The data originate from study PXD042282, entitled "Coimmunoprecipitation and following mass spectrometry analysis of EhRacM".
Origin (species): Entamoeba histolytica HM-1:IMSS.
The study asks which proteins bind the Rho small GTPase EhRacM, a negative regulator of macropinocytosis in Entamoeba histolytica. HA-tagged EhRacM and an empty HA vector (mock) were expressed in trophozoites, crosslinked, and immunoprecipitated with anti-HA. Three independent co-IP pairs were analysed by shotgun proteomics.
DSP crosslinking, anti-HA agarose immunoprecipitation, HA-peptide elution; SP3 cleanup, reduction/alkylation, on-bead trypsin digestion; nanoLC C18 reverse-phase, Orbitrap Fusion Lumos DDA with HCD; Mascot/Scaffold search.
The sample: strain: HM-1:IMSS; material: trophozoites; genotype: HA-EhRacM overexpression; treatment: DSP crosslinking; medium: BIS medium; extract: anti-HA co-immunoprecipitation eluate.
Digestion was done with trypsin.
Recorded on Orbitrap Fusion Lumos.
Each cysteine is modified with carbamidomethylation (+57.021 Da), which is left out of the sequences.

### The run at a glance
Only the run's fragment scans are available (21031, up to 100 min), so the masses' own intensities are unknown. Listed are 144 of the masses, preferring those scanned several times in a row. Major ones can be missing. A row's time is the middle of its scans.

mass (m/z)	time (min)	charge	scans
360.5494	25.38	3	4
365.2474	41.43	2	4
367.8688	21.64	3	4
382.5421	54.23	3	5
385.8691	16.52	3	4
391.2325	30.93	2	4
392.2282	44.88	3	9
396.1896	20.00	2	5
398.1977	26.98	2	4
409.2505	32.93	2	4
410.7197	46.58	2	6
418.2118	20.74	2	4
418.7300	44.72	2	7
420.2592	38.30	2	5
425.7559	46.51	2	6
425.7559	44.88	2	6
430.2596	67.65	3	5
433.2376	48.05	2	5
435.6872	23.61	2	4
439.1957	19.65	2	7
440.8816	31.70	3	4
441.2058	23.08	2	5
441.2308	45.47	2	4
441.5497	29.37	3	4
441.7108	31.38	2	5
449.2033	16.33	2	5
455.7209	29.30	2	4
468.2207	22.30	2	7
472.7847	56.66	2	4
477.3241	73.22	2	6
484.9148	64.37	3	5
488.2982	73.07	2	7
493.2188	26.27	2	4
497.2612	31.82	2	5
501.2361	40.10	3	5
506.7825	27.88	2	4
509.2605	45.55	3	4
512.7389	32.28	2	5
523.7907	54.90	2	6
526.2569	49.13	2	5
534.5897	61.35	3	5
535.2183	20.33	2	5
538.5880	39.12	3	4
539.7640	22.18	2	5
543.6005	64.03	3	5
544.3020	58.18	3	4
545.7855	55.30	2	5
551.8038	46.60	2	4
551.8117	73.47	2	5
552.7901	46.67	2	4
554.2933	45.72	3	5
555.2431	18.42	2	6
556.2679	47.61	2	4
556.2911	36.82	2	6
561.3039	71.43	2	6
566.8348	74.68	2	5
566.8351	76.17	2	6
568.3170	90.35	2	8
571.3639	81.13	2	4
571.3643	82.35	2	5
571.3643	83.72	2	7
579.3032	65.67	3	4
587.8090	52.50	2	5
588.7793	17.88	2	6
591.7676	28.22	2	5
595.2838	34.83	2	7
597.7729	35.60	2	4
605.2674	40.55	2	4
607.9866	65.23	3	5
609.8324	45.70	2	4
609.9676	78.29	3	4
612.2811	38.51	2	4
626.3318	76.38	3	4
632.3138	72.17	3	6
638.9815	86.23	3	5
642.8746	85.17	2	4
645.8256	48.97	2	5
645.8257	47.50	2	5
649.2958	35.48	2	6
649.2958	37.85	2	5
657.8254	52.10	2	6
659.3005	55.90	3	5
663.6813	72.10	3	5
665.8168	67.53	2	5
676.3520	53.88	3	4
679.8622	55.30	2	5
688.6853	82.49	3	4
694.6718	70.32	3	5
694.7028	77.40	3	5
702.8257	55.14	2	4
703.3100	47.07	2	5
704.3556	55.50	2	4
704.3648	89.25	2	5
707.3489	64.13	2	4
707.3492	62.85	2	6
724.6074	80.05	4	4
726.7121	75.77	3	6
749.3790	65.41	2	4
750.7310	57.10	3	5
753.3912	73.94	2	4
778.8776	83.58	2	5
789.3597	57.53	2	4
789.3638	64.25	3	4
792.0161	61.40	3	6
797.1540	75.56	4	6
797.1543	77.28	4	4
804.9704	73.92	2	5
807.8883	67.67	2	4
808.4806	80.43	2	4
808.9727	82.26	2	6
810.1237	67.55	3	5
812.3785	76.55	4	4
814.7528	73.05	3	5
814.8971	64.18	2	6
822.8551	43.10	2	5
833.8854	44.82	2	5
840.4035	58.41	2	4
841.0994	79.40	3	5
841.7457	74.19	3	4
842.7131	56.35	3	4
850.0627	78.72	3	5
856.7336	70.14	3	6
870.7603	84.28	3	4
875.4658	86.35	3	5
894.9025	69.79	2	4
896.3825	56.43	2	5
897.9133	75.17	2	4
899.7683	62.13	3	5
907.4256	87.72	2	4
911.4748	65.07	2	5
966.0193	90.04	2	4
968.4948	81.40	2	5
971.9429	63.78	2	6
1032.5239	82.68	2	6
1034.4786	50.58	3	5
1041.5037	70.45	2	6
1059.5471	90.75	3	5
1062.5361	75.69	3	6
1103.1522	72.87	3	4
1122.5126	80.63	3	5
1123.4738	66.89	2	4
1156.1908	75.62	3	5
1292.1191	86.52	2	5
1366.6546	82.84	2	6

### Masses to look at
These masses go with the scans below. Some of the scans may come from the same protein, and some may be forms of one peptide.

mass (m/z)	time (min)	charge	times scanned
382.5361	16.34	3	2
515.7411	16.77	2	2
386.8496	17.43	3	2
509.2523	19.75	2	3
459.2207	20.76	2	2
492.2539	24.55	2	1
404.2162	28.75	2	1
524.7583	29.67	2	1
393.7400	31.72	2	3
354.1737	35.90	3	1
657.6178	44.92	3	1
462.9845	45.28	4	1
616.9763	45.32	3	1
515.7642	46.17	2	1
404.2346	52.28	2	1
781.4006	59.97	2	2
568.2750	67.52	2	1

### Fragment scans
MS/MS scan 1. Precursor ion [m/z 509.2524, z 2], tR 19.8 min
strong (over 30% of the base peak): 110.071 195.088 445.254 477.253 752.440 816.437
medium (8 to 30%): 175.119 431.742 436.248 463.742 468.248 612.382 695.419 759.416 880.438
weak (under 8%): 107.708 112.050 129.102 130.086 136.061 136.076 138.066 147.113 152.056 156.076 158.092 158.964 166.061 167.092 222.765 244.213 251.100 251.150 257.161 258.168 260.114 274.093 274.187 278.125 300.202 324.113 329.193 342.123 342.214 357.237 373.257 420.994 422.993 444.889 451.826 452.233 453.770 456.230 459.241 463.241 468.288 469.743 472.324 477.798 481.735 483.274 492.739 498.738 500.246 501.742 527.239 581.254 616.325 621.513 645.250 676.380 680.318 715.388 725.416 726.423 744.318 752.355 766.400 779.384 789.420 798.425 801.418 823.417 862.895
Interpretation: HGM(+15.99)GM(+15.99)VVVR (very high, 99%)
Protein: Malate dehydrogenase, putative (EHI_092450, C4LV07)
What each peak is: 110.071 (imm(H)), 158.092 (y1-NH3), 167.092 (a2), 175.119 (y1), 195.088 (b2), 257.161 (y2-NH3), 274.187 (y2), 278.125 (b3-CH4SO), 324.113 (b3-H2O), 342.123 (b3), 373.257 (y3), 472.324 (y4), 477.253 (precursor-CH4SO(2+)), 500.246 (precursor-H2O(2+)), 581.254 (b6-CH4SO), 612.382 (y6-CH4SO), 645.250 (b6), 676.380 (y6), 680.318 (b7-CH4SO), 744.318 (b7), 759.416 (y7-CH4SO), 779.384 (b8-CH4SO), 816.437 (y8-CH4SO), 823.417 (y7), 880.438 (y8)

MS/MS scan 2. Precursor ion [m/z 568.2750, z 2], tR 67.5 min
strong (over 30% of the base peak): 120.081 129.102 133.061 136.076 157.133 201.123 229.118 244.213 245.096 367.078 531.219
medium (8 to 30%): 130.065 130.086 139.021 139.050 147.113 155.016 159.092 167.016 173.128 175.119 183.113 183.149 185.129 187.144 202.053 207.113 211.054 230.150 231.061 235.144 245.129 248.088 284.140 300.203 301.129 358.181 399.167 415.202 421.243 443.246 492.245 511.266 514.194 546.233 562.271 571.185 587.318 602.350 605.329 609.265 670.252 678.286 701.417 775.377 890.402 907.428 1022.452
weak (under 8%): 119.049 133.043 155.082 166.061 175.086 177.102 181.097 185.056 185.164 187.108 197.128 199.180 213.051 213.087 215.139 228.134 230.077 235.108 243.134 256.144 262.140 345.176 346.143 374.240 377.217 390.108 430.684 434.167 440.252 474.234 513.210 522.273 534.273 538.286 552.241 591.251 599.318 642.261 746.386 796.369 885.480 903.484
Interpretation: LDTKFPWDN (very high, 99%)
Protein: Malate dehydrogenase, putative (EHI_092450, C4LV07)
What each peak is: 120.081 (imm(F)), 133.061 (y1), 159.092 (imm(W)), 201.123 (a2), 229.118 (b2), 230.077 (y2-H2O), 231.061 (y2-NH3), 248.088 (y2), 345.176 (internal DTK), 377.217 (internal TKF), 399.167 (internal PWD), 434.167 (y3), 440.252 (b4-H2O), 492.245 (internal DTKF), 513.210 (y4-H2O), 514.194 (y4-NH3), 531.219 (y4), 546.233 (internal FPWD), 587.318 (b5-H2O), 605.329 (b5), 678.286 (y5), 890.402 (y7-NH3), 907.428 (y7), 1022.452 (y8)

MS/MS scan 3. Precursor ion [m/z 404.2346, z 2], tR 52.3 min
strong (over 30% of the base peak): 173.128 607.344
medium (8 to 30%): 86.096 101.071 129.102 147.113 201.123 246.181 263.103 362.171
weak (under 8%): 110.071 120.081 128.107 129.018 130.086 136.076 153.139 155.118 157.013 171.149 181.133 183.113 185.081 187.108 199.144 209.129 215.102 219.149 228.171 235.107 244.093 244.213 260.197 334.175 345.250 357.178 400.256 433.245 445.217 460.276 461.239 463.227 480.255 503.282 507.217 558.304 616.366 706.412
Interpretation: TVFDVVK (very high, 99%)
Protein: Malate dehydrogenase, putative (EHI_092450, C4LV07)
What each peak is: 120.081 (imm(F)), 129.102 (y1-H2O), 130.086 (y1-NH3), 147.113 (y1), 171.149 (internal VV-CO), 173.128 (a2), 183.113 (b2-H2O), 187.108 (internal DV-CO), 199.144 (internal VV), 201.123 (b2), 215.102 (internal DV), 228.171 (y2-H2O), 235.107 (internal FD-CO), 246.181 (y2), 263.103 (internal FD), 345.250 (y3), 362.171 (internal VFD), 460.276 (y4), 461.239 (internal VFDV), 607.344 (y5), 706.412 (y6)

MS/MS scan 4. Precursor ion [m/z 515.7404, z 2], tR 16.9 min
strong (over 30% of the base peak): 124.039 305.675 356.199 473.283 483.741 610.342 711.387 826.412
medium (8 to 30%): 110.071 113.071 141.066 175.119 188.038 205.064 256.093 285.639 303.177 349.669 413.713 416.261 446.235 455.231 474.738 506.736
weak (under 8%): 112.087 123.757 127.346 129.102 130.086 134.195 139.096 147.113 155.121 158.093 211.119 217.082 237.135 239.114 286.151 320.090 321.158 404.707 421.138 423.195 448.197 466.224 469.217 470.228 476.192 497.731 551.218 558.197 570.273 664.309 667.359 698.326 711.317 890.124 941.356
Interpretation: GM(+15.99)DTHGIQR (very high, 99%)
Protein: Malate dehydrogenase, putative (EHI_092450, C4LV07)
What each peak is: 110.071 (imm(H)), 112.087 (imm(R-NH3)), 141.066 (b2-CH4SO), 158.093 (y1-NH3), 175.119 (y1), 205.064 (b2), 211.119 (internal TH-CO), 217.082 (internal DT), 239.114 (internal TH), 256.093 (b3-CH4SO), 286.151 (y2-NH3), 303.177 (y2), 305.675 (y5(2+)), 320.090 (b3), 356.199 (y6(2+)), 404.707 (y7-H2O(2+)), 413.713 (y7(2+)), 416.261 (y3), 421.138 (b4), 473.283 (y4), 483.741 (precursor-CH4SO(2+)), 506.736 (precursor-H2O(2+)), 551.218 (b6-CH4SO), 558.197 (b5), 610.342 (y5), 664.309 (b7-CH4SO), 711.387 (y6), 826.412 (y7)

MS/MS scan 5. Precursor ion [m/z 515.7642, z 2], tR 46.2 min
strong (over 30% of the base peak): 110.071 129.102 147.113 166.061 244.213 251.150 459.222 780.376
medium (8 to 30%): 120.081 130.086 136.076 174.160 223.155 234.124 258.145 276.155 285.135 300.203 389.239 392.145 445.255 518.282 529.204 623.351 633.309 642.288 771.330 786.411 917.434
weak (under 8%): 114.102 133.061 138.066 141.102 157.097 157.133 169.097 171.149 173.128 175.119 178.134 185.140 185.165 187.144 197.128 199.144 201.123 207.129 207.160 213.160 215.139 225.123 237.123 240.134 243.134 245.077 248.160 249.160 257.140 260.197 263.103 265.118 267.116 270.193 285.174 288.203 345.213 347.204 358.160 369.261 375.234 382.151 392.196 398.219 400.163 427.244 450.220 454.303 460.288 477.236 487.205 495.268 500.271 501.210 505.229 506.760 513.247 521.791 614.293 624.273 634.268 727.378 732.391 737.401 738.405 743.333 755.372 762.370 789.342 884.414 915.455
Interpretation: IHFDELEK (very high, 99%)
Protein: Malate dehydrogenase, putative (EHI_092450, C4LV07)
What each peak is: 110.071 (imm(H)), 120.081 (imm(F)), 129.102 (y1-H2O), 130.086 (y1-NH3), 147.113 (y1), 215.139 (internal EL-CO), 223.155 (a2), 225.123 (internal EL-H2O), 243.134 (internal EL), 245.077 (internal DE), 251.150 (b2), 257.140 (internal HF-CO), 258.145 (y2-H2O), 263.103 (internal FD), 276.155 (y2), 285.135 (internal HF), 358.160 (internal DEL), 389.239 (y3), 392.145 (internal FDE), 398.219 (b3), 400.163 (internal HFD), 450.220 (y7-H2O(2+)), 459.222 (y7(2+)), 487.205 (internal DELE), 500.271 (y4-H2O), 505.229 (internal FDEL), 506.760 (precursor-H2O(2+)), 513.247 (b4), 518.282 (y4), 529.204 (internal HFDE), 614.293 (a5), 624.273 (b5-H2O), 633.309 (y5), 642.288 (b5), 727.378 (a6), 755.372 (b6), 762.370 (y6-H2O), 780.376 (y6), 884.414 (b7), 917.434 (y7)

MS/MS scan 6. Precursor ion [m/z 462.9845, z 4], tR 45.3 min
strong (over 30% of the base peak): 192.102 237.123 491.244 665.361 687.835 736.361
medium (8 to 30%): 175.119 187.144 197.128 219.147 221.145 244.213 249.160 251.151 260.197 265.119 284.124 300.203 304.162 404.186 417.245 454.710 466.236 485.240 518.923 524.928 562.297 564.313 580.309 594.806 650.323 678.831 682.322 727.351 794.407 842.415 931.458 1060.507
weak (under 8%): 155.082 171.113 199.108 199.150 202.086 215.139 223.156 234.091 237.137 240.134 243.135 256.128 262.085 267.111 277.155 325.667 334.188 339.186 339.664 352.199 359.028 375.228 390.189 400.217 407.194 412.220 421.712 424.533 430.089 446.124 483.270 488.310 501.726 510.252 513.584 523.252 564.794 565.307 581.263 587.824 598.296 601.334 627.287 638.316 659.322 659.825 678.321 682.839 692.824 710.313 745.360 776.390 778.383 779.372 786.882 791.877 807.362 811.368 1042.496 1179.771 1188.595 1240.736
Interpretation: IYTPGEKEHETFLER (very high, 99%)
Protein: Malate dehydrogenase, putative (EHI_092450, C4LV07)
What each peak is: 155.082 (internal PG), 171.113 (internal TP-CO), 175.119 (y1), 199.108 (internal TP), 215.139 (internal LE-CO), 237.123 (internal YT-CO), 243.135 (internal LE), 249.160 (a2), 256.128 (internal TPG), 265.119 (internal YT), 277.155 (b2), 284.124 (internal PGE), 304.162 (y2), 400.217 (y3-NH3), 412.220 (internal PGEK), 417.245 (y3), 466.236 (y7(2+)), 491.244 (y12(3+)), 524.928 (y13(3+)), 564.313 (y4), 594.806 (y9(2+)), 650.323 (y10-H2O(2+)), 659.322 (y10(2+)), 659.825 (y10(2+) 13C), 665.361 (y5), 678.321 (internal PGEKEH), 678.831 (y11-H2O(2+)), 687.835 (y11(2+)), 727.351 (y12-H2O(2+)), 736.361 (y12(2+)), 776.390 (y6-H2O), 778.383 (y13-NH3(2+)), 786.882 (y13(2+)), 794.407 (y6), 931.458 (y7), 1042.496 (y8-H2O), 1060.507 (y8), 1188.595 (y9)

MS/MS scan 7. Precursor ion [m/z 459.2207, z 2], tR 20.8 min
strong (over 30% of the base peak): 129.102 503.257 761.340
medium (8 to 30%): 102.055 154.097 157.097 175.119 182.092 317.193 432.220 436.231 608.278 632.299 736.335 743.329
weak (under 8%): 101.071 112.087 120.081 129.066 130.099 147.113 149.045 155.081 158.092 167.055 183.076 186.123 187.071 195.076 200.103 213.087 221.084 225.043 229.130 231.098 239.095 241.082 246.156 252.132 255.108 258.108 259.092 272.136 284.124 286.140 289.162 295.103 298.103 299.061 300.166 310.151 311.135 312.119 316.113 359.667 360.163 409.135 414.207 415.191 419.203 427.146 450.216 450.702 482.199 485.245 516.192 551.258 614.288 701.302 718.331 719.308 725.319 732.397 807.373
Interpretation: GVEEADAAR (very high, 99%)
Protein: Malate dehydrogenase, putative (EHI_092450, C4LV07)
What each peak is: 102.055 (imm(E)), 112.087 (imm(R-NH3)), 129.102 (a2), 157.097 (b2), 158.092 (y1-NH3), 175.119 (y1), 187.071 (internal AD), 229.130 (y2-NH3), 231.098 (internal EE-CO), 241.082 (internal EE-H2O), 246.156 (y2), 252.132 (y5(2+)), 258.108 (internal ADA), 259.092 (internal EE), 286.140 (b3), 298.103 (internal EAD-H2O), 300.166 (y3-NH3), 316.113 (internal EAD), 317.193 (y3), 414.207 (y4-H2O), 415.191 (y4-NH3), 432.220 (y4), 450.216 (precursor-H2O(2+)), 450.702 (precursor-NH3(2+)), 485.245 (y5-H2O), 503.257 (y5), 614.288 (y6-H2O), 632.299 (y6), 761.340 (y7)

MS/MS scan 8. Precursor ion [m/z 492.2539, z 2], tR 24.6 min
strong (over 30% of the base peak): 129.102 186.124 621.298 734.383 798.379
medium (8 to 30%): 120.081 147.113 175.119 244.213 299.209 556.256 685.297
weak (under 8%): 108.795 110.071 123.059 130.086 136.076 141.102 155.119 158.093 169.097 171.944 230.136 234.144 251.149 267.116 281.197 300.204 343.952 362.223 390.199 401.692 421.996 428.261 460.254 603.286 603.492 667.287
Interpretation: GKIEM(+15.99)YAR (very high, 99%)
Protein: Malate dehydrogenase, putative (EHI_092450, C4LV07)
What each peak is: 136.076 (imm(Y)), 158.093 (y1-NH3), 169.097 (b2-NH3), 175.119 (y1), 186.124 (b2), 281.197 (b3-H2O), 299.209 (b3), 460.254 (precursor-CH4SO(2+)), 556.256 (y4), 621.298 (y5-CH4SO), 667.287 (y5-H2O), 685.297 (y5), 734.383 (y6-CH4SO), 798.379 (y6)

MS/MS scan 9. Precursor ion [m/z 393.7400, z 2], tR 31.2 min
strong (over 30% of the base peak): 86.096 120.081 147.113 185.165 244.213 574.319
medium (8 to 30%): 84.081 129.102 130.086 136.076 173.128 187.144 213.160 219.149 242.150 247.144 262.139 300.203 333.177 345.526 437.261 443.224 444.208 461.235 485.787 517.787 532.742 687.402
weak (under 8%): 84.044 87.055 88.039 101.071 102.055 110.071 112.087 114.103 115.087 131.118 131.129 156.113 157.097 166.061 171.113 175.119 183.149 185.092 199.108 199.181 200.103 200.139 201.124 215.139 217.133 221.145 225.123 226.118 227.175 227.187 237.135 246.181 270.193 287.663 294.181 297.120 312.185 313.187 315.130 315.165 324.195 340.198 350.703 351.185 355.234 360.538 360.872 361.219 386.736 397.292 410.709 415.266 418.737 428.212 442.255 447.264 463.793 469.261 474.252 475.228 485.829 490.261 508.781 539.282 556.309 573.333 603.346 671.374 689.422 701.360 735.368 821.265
Interpretation: VLIQADK (very high, 99%)
Protein: Malate dehydrogenase, putative (EHI_092450, C4LV07)
What each peak is: 84.044 (imm(Q-NH3)), 84.081 (imm(K-NH3)), 86.096 (imm(L/I)), 88.039 (imm(D)), 101.071 (imm(Q)), 129.102 (y1-H2O), 130.086 (y1-NH3), 147.113 (y1), 185.165 (a2), 199.181 (internal LI-CO), 200.103 (internal QA), 213.160 (b2), 227.175 (internal LI), 242.150 (internal IQ), 262.139 (y2), 287.663 (y5(2+)), 313.187 (internal IQA), 315.130 (internal QAD), 315.165 (y3-H2O), 333.177 (y3), 355.234 (internal LIQ), 428.212 (internal IQAD), 443.224 (y4-H2O), 444.208 (y4-NH3), 461.235 (y4), 556.309 (y5-H2O), 574.319 (y5), 687.402 (y6)

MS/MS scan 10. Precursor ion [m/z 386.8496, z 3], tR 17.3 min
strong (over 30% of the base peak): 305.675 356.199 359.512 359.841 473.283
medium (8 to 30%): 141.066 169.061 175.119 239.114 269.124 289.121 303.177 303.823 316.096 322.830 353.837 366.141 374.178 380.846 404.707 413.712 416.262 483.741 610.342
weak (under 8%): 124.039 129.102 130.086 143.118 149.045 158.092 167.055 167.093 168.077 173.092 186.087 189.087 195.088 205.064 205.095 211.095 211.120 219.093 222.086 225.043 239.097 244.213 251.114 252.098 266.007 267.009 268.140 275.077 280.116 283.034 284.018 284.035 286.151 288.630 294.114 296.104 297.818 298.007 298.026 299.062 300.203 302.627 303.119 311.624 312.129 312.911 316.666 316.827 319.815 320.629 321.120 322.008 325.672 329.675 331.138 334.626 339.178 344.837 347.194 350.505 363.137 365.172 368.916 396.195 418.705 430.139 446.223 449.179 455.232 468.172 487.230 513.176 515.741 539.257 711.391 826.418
Relative to scan 4, this peptide measures about 128.06 Da heavier. The peaks in common include that scan's y3, y4, y5, y5(2+), y6, y6(2+), y7 and y7(2+).
Interpretation: QGM(+15.99)DTHGIQR (very high, 99%)
Protein: Malate dehydrogenase, putative (EHI_092450, C4LV07)
What each peak is: 158.092 (a2), 167.093 (internal HG-CO), 168.077 (b2-H2O), 169.061 (b2-NH3), 175.119 (y1), 186.087 (b2), 195.088 (internal HG), 205.064 (internal GM(+15.99)), 211.120 (internal TH-CO), 239.114 (internal TH), 269.124 (b3-CH4SO), 286.151 (y2-NH3), 303.177 (y2), 305.675 (y5(2+)), 316.096 (b3-NH3), 334.626 (b6-H2O(2+)), 347.194 (y6-H2O(2+)), 356.199 (y6(2+)), 363.137 (b7-H2O(2+)), 380.846 (precursor-H2O(3+)), 404.707 (y7-H2O(2+)), 413.712 (y7(2+)), 416.262 (y3), 430.139 (b4-H2O), 455.232 (y8-CH4SO(2+)), 473.283 (y4), 483.741 (y9-CH4SO(2+)), 487.230 (y8(2+)), 515.741 (y9(2+)), 610.342 (y5), 711.391 (y6), 826.418 (y7)

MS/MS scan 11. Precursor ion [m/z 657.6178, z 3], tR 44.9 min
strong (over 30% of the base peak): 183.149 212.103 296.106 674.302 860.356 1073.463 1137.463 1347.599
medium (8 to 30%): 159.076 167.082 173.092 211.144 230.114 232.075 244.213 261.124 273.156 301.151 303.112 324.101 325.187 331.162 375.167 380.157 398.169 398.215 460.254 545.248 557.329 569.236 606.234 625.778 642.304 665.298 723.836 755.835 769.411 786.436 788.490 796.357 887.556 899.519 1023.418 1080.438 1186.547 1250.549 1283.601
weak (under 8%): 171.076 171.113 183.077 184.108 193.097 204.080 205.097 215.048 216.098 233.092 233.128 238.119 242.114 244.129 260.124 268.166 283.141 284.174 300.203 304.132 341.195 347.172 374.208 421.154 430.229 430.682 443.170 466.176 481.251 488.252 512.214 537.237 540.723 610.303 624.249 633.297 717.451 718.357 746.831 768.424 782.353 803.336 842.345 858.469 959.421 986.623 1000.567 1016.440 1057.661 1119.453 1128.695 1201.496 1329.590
Interpretation: GTAACYPLGGYGEEM(+15.99)GGHK (very high, 99%)
Protein: Malate dehydrogenase, putative (EHI_092450, C4LV07)
What each peak is: 159.076 (b2), 171.113 (internal LG), 173.092 (internal TA), 183.149 (internal PL-CO), 204.080 (internal AC-CO), 211.144 (internal PL), 212.103 (b3-H2O), 230.114 (b3), 232.075 (internal AC), 233.128 (internal YP-CO), 244.129 (internal TAA), 261.124 (internal YP), 268.166 (internal PLG), 273.156 (a4), 283.141 (b4-H2O), 284.174 (y2), 296.106 (internal CY-CO), 301.151 (b4), 303.112 (internal AAC), 324.101 (internal CY), 325.187 (internal PLGG), 341.195 (y3), 374.208 (internal YPL), 398.215 (y4), 421.154 (internal CYP), 430.682 (y8(2+)), 443.170 (b5-H2O), 466.176 (internal AACY), 481.251 (y5-CH4SO), 488.252 (internal PLGGY), 512.214 (y9(2+)), 537.237 (y11-CH4SO(2+)), 540.723 (y10(2+)), 545.248 (y5), 569.236 (y11(2+)), 606.234 (b6-H2O), 624.249 (b6), 625.778 (y12(2+)), 665.298 (y13-H2O(2+)), 723.836 (y14-CH4SO(2+)), 746.831 (y14-H2O(2+)), 755.835 (y14(2+)), 796.357 (y8-CH4SO), 803.336 (y7), 842.345 (y8-H2O), 860.356 (y8), 959.421 (y9-CH4SO), 1016.440 (y10-CH4SO), 1023.418 (y9), 1073.463 (y11-CH4SO), 1080.438 (y10), 1119.453 (y11-H2O), 1137.463 (y11), 1186.547 (y12-CH4SO), 1250.549 (y12), 1283.601 (y13-CH4SO), 1329.590 (y13-H2O), 1347.599 (y13)
Further peaks fit a co-eluting peptide: EANTIQTPELAK, 2+, precursor 657.85. Ions: 557.329 (y5), 786.436 (y7), 899.519 (y8), 1000.567 (y9)

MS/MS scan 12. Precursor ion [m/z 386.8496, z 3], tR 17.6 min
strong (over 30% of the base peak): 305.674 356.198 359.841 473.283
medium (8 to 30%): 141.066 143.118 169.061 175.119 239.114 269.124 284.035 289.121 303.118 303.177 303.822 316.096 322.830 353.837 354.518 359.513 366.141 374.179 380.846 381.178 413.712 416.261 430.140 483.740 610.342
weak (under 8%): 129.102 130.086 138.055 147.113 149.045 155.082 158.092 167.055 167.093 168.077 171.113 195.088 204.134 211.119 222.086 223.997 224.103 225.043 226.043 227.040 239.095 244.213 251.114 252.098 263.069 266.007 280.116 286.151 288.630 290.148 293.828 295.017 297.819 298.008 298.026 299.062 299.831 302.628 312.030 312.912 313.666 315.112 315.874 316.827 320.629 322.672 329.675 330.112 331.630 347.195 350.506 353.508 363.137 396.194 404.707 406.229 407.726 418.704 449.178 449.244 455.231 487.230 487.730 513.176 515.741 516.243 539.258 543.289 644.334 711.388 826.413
Same precursor as scan 10 and at about the same time. Recurring here: scan 10's y5, y5(2+), y6, y6(2+), y7, y7(2+), y8(2+) and y9(2+).
Interpretation: QGM(+15.99)DTHGIQR (very high, 99%)
Protein: Malate dehydrogenase, putative (EHI_092450, C4LV07)
What each peak is: 143.118 (internal GI-CO), 158.092 (a2), 167.093 (internal HG-CO), 168.077 (b2-H2O), 169.061 (b2-NH3), 171.113 (internal GI), 175.119 (y1), 195.088 (internal HG), 211.119 (internal TH-CO), 239.114 (internal TH), 263.069 (internal M(+15.99)D), 269.124 (b3-CH4SO), 286.151 (y2-NH3), 303.177 (y2), 305.674 (y5(2+)), 315.112 (b3-H2O), 316.096 (b3-NH3), 347.195 (y6-H2O(2+)), 356.198 (y6(2+)), 363.137 (b7-H2O(2+)), 380.846 (precursor-H2O(3+)), 381.178 (precursor-H2O(3+) 13C), 404.707 (y7-H2O(2+)), 413.712 (y7(2+)), 416.261 (y3), 430.140 (b4-H2O), 455.231 (y8-CH4SO(2+)), 473.283 (y4), 483.740 (y9-CH4SO(2+)), 487.230 (y8(2+)), 487.730 (y8(2+) 13C), 515.741 (y9(2+)), 516.243 (y9(2+) 13C), 610.342 (y5), 711.388 (y6), 826.413 (y7)

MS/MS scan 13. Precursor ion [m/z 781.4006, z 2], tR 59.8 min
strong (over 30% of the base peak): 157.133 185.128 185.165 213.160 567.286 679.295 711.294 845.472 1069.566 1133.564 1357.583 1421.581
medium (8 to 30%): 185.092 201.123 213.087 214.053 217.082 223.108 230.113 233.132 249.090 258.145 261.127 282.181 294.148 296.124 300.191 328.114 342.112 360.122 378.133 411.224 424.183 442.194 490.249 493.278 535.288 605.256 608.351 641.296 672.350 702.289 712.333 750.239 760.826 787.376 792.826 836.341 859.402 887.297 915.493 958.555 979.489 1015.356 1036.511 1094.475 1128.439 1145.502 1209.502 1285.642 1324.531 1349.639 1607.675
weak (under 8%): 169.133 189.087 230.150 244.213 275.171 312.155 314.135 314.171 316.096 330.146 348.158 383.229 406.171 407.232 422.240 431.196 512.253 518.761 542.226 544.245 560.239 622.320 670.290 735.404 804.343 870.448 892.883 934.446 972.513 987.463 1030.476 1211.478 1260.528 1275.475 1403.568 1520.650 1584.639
Interpretation: VLSEPGPM(+15.99)LEAFQK (very high, 99%)
Protein: Malate dehydrogenase, putative (EHI_092450, C4LV07)
What each peak is: 185.165 (a2), 213.160 (b2), 258.145 (y2-NH3), 275.171 (y2), 282.181 (b3-H2O), 296.124 (internal SEP-H2O), 300.191 (b3), 314.135 (internal SEP), 314.171 (internal LEA), 330.146 (internal EAF-H2O), 348.158 (internal EAF), 411.224 (b4-H2O), 422.240 (y3), 490.249 (y8(2+)), 493.278 (y4), 512.253 (internal PGPM(+15.99)L), 518.761 (y9(2+)), 535.288 (y10-CH4SO(2+)), 567.286 (y10(2+)), 622.320 (y5), 641.296 (internal PGPM(+15.99)LE), 735.404 (y6), 915.493 (y8-CH4SO), 972.513 (y9-CH4SO), 979.489 (y8), 1036.511 (y9), 1069.566 (y10-CH4SO), 1133.564 (y10), 1285.642 (y12-CH4SO), 1349.639 (y12)

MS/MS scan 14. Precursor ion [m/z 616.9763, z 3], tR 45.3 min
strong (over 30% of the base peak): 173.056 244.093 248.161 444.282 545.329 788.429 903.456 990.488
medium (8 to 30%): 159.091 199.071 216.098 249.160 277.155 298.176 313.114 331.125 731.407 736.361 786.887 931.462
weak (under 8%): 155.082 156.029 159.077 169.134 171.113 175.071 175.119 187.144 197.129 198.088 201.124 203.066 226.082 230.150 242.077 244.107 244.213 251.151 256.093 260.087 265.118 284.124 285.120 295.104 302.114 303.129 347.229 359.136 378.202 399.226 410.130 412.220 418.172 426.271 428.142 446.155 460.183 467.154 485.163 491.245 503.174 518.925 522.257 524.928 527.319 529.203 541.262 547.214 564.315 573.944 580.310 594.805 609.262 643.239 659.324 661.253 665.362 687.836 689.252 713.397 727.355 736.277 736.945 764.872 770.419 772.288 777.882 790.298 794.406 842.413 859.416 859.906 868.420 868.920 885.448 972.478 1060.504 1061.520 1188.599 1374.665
Same neutral mass as scan 6, in a different charge state and at about the same time. The peaks in common include that scan's y9, y9(2+), y10(2+), y11(2+), y12(2+), y12(3+), y13(2+) and y13(3+).
Interpretation: IYTPGEKEHETFLER (very high, 99%)
Protein: Malate dehydrogenase, putative (EHI_092450, C4LV07)
What each peak is: 175.119 (y1), 249.160 (a2), 277.155 (b2), 378.202 (b3), 491.245 (y12(3+)), 524.928 (y13(3+)), 564.315 (y4), 594.805 (y9(2+)), 659.324 (y10(2+)), 665.362 (y5), 687.836 (y11(2+)), 727.355 (y12-H2O(2+)), 736.361 (y12(2+)), 764.872 (b13-NH3(2+)), 777.882 (y13-H2O(2+)), 786.887 (y13(2+)), 794.406 (y6), 859.416 (y14-H2O(2+)), 859.906 (y14-NH3(2+)), 868.420 (y14(2+)), 868.920 (y14(2+) 13C), 931.462 (y7), 1060.504 (y8), 1188.599 (y9), 1374.665 (y11)
Further peaks fit a co-eluting peptide: DGASDGWTPVTK, 2+, precursor 617.29. Ions: 173.056 (b2), 244.093 (b3), 248.161 (y2), 331.125 (b4), 347.229 (y3), 444.282 (y4), 446.155 (b5), 503.174 (b6), 545.329 (y5), 689.252 (b7), 731.407 (y6), 788.429 (y7), 790.298 (b8), 903.456 (y8), 990.488 (y9), 1061.520 (y10)

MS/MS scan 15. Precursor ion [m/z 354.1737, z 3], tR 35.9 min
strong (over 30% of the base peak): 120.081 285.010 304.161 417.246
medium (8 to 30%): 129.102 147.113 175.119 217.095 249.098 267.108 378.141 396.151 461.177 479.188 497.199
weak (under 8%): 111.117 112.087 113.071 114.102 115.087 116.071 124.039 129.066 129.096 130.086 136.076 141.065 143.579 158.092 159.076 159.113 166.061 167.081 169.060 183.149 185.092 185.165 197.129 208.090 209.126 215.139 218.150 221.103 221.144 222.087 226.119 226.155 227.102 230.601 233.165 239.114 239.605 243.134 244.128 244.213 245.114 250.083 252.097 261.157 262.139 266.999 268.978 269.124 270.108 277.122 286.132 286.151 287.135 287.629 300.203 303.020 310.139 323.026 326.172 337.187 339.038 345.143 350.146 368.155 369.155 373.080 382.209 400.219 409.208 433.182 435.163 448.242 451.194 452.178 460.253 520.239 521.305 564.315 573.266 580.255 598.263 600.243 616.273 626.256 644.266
Against scan 6, the neutral mass is about 788.41 Da lighter. Recurring here: scan 6's y1, y2, y3 and y4.
Interpretation: EHETFLER (very high, 99%)
Protein: Malate dehydrogenase, putative (EHI_092450, C4LV07)
What each peak is: 112.087 (imm(R-NH3)), 120.081 (imm(F)), 143.579 (y2-H2O(2+)), 158.092 (y1-NH3), 175.119 (y1), 209.126 (y3(2+)), 215.139 (internal LE-CO), 233.165 (internal FL-CO), 239.114 (a2), 243.134 (internal LE), 261.157 (internal FL), 267.108 (b2), 286.151 (y2-H2O), 287.135 (y2-NH3), 304.161 (y2), 368.155 (a3), 378.141 (b3-H2O), 396.151 (b3), 400.219 (y3-NH3), 417.246 (y3), 479.188 (b4-H2O), 497.199 (b4), 564.315 (y4), 616.273 (a5), 626.256 (b5-H2O), 644.266 (b5)

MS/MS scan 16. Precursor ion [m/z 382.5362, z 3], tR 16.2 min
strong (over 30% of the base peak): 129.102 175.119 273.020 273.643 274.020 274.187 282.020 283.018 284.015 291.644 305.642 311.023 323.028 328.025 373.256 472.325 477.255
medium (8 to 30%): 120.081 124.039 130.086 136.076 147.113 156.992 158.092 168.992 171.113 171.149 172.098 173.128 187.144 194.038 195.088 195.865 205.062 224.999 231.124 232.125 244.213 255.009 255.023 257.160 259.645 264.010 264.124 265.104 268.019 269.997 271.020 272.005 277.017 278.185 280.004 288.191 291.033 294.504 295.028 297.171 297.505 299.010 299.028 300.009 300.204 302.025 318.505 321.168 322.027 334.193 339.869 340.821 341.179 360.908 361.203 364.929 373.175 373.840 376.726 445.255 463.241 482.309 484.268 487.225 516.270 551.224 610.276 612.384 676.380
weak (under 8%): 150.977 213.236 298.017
Against scan 1, the neutral mass is about 128.10 Da heavier. Recurring here: that scan's y1, y2, y3, y4 and y6.
Interpretation: KHGM(+15.99)GM(+15.99)VVVR (very high, 99%)
Protein: Malate dehydrogenase, putative (EHI_092450, C4LV07)
What each peak is: 158.092 (y1-NH3), 175.119 (y1), 257.160 (y2-NH3), 264.124 (b5(2+)), 274.187 (y2), 361.203 (precursor-CH4SO(3+)), 373.256 (y3), 463.241 (b5-CH4SO), 472.325 (y4), 610.276 (b6-CH4SO), 612.384 (y6-CH4SO), 676.380 (y6)

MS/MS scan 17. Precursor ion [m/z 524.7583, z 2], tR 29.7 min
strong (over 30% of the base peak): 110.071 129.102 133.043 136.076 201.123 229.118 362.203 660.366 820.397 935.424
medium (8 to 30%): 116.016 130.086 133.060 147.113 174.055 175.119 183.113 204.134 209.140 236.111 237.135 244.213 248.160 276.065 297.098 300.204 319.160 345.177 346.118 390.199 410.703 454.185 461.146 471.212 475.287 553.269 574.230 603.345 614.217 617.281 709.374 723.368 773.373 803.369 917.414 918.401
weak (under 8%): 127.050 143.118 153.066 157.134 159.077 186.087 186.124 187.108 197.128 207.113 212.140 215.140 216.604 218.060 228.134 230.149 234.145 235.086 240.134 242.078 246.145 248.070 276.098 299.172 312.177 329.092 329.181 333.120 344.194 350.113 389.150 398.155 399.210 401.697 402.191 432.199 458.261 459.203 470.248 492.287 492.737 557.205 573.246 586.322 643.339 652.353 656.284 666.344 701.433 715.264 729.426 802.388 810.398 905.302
Interpretation: IDCGQLNTK (very high, 99%)
Protein: Malate dehydrogenase, putative (EHI_092450, C4LV07)
What each peak is: 129.102 (y1-H2O), 130.086 (y1-NH3), 133.043 (imm(C(cam))), 147.113 (y1), 186.087 (internal GQ), 201.123 (a2), 218.060 (internal CG), 228.134 (internal LN), 229.118 (b2), 230.149 (y2-H2O), 248.070 (internal DC-CO), 248.160 (y2), 276.065 (internal DC), 299.172 (internal GQL), 329.181 (internal LNT), 344.194 (y3-H2O), 345.177 (y3-NH3), 346.118 (internal CGQ), 362.203 (y3), 389.150 (b3), 401.697 (y7-H2O(2+)), 402.191 (y7-NH3(2+)), 410.703 (y7(2+)), 458.261 (y4-NH3), 459.203 (internal CGQL), 461.146 (internal DCGQ), 475.287 (y4), 557.205 (b5-NH3), 574.230 (b5), 586.322 (y5-NH3), 603.345 (y5), 643.339 (y6-NH3), 660.366 (y6), 802.388 (y7-H2O), 803.369 (y7-NH3), 820.397 (y7), 917.414 (y8-H2O), 918.401 (y8-NH3), 935.424 (y8)
Further peaks fit a co-eluting peptide: HVGCCM(+15.99)SGIYADGK, 3+, precursor 524.22. Ions: 204.134 (y2), 237.135 (b2), 319.160 (y3), 390.199 (y4), 454.185 (b4), 614.217 (b5), 666.344 (y6), 723.368 (y7), 810.398 (y8), 905.302 (b8)

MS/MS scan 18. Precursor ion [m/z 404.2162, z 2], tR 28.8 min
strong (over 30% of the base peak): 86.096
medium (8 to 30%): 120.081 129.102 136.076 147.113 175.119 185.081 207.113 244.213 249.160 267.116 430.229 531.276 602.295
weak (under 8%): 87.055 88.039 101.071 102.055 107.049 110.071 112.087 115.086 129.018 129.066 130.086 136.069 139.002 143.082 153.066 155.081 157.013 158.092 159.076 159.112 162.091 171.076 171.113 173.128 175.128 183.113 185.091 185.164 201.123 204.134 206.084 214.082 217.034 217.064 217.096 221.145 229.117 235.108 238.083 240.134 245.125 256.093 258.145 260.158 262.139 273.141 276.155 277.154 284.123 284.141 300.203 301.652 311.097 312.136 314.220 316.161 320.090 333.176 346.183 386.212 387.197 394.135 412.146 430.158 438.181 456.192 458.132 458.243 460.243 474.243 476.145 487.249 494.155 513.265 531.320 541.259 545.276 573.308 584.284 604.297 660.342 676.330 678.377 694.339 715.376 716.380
Relative to scan 14, this peptide measures about 1041.49 Da lighter. Recurring here: scan 14's b2. Shifted by that mass: that scan's y9 to 147.113 (y1 here), y11 to 333.176 (y3 here).
Interpretation: IYTPGEK (very high, 99%)
Protein: Malate dehydrogenase, putative (EHI_092450, C4LV07)
What each peak is: 86.096 (imm(L/I)), 102.055 (imm(E)), 129.102 (y1-H2O), 130.086 (y1-NH3), 136.076 (imm(Y)), 147.113 (y1), 155.081 (internal PG), 249.160 (a2), 258.145 (y2-H2O), 276.155 (y2), 277.154 (b2), 284.123 (internal PGE), 333.176 (y3), 430.229 (y4), 513.265 (y5-H2O), 531.276 (y5), 676.330 (y6-H2O), 694.339 (y6)

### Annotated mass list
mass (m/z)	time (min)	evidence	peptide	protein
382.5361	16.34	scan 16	KHGM(+15.99)GM(+15.99)VVVR	Malate dehydrogenase, putative (C4LV07)
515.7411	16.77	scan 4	GM(+15.99)DTHGIQR	Malate dehydrogenase, putative (C4LV07)
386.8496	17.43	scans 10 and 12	QGM(+15.99)DTHGIQR	Malate dehydrogenase, putative (C4LV07)
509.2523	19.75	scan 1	HGM(+15.99)GM(+15.99)VVVR	Malate dehydrogenase, putative (C4LV07)
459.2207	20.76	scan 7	GVEEADAAR	Malate dehydrogenase, putative (C4LV07)
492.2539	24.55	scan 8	GKIEM(+15.99)YAR	Malate dehydrogenase, putative (C4LV07)
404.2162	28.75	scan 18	IYTPGEK	Malate dehydrogenase, putative (C4LV07)
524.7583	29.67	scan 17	IDCGQLNTK	Malate dehydrogenase, putative (C4LV07)
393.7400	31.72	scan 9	VLIQADK	Malate dehydrogenase, putative (C4LV07)
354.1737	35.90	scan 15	EHETFLER	Malate dehydrogenase, putative (C4LV07)
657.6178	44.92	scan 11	GTAACYPLGGYGEEM(+15.99)GGHK	Malate dehydrogenase, putative (C4LV07)
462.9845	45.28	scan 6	IYTPGEKEHETFLER	Malate dehydrogenase, putative (C4LV07)
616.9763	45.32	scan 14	IYTPGEKEHETFLER	Malate dehydrogenase, putative (C4LV07)
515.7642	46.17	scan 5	IHFDELEK	Malate dehydrogenase, putative (C4LV07)
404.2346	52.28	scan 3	TVFDVVK	Malate dehydrogenase, putative (C4LV07)
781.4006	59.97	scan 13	VLSEPGPM(+15.99)LEAFQK	Malate dehydrogenase, putative (C4LV07)
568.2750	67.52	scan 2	LDTKFPWDN	Malate dehydrogenase, putative (C4LV07)

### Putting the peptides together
- Scans 1, 2, 3, 4, 5, 6, 7, 8, 9, 10, 11, 12, 13, 14, 15, 16, 17 and 18: 16 peptides of Malate dehydrogenase, putative (EHI_092450, C4LV07). These scans cover residues 9-16, 26-34, 38-54, 63-78, 110-119, 190-197, 214-246, 324-338 and 362-370 of its 370 residues.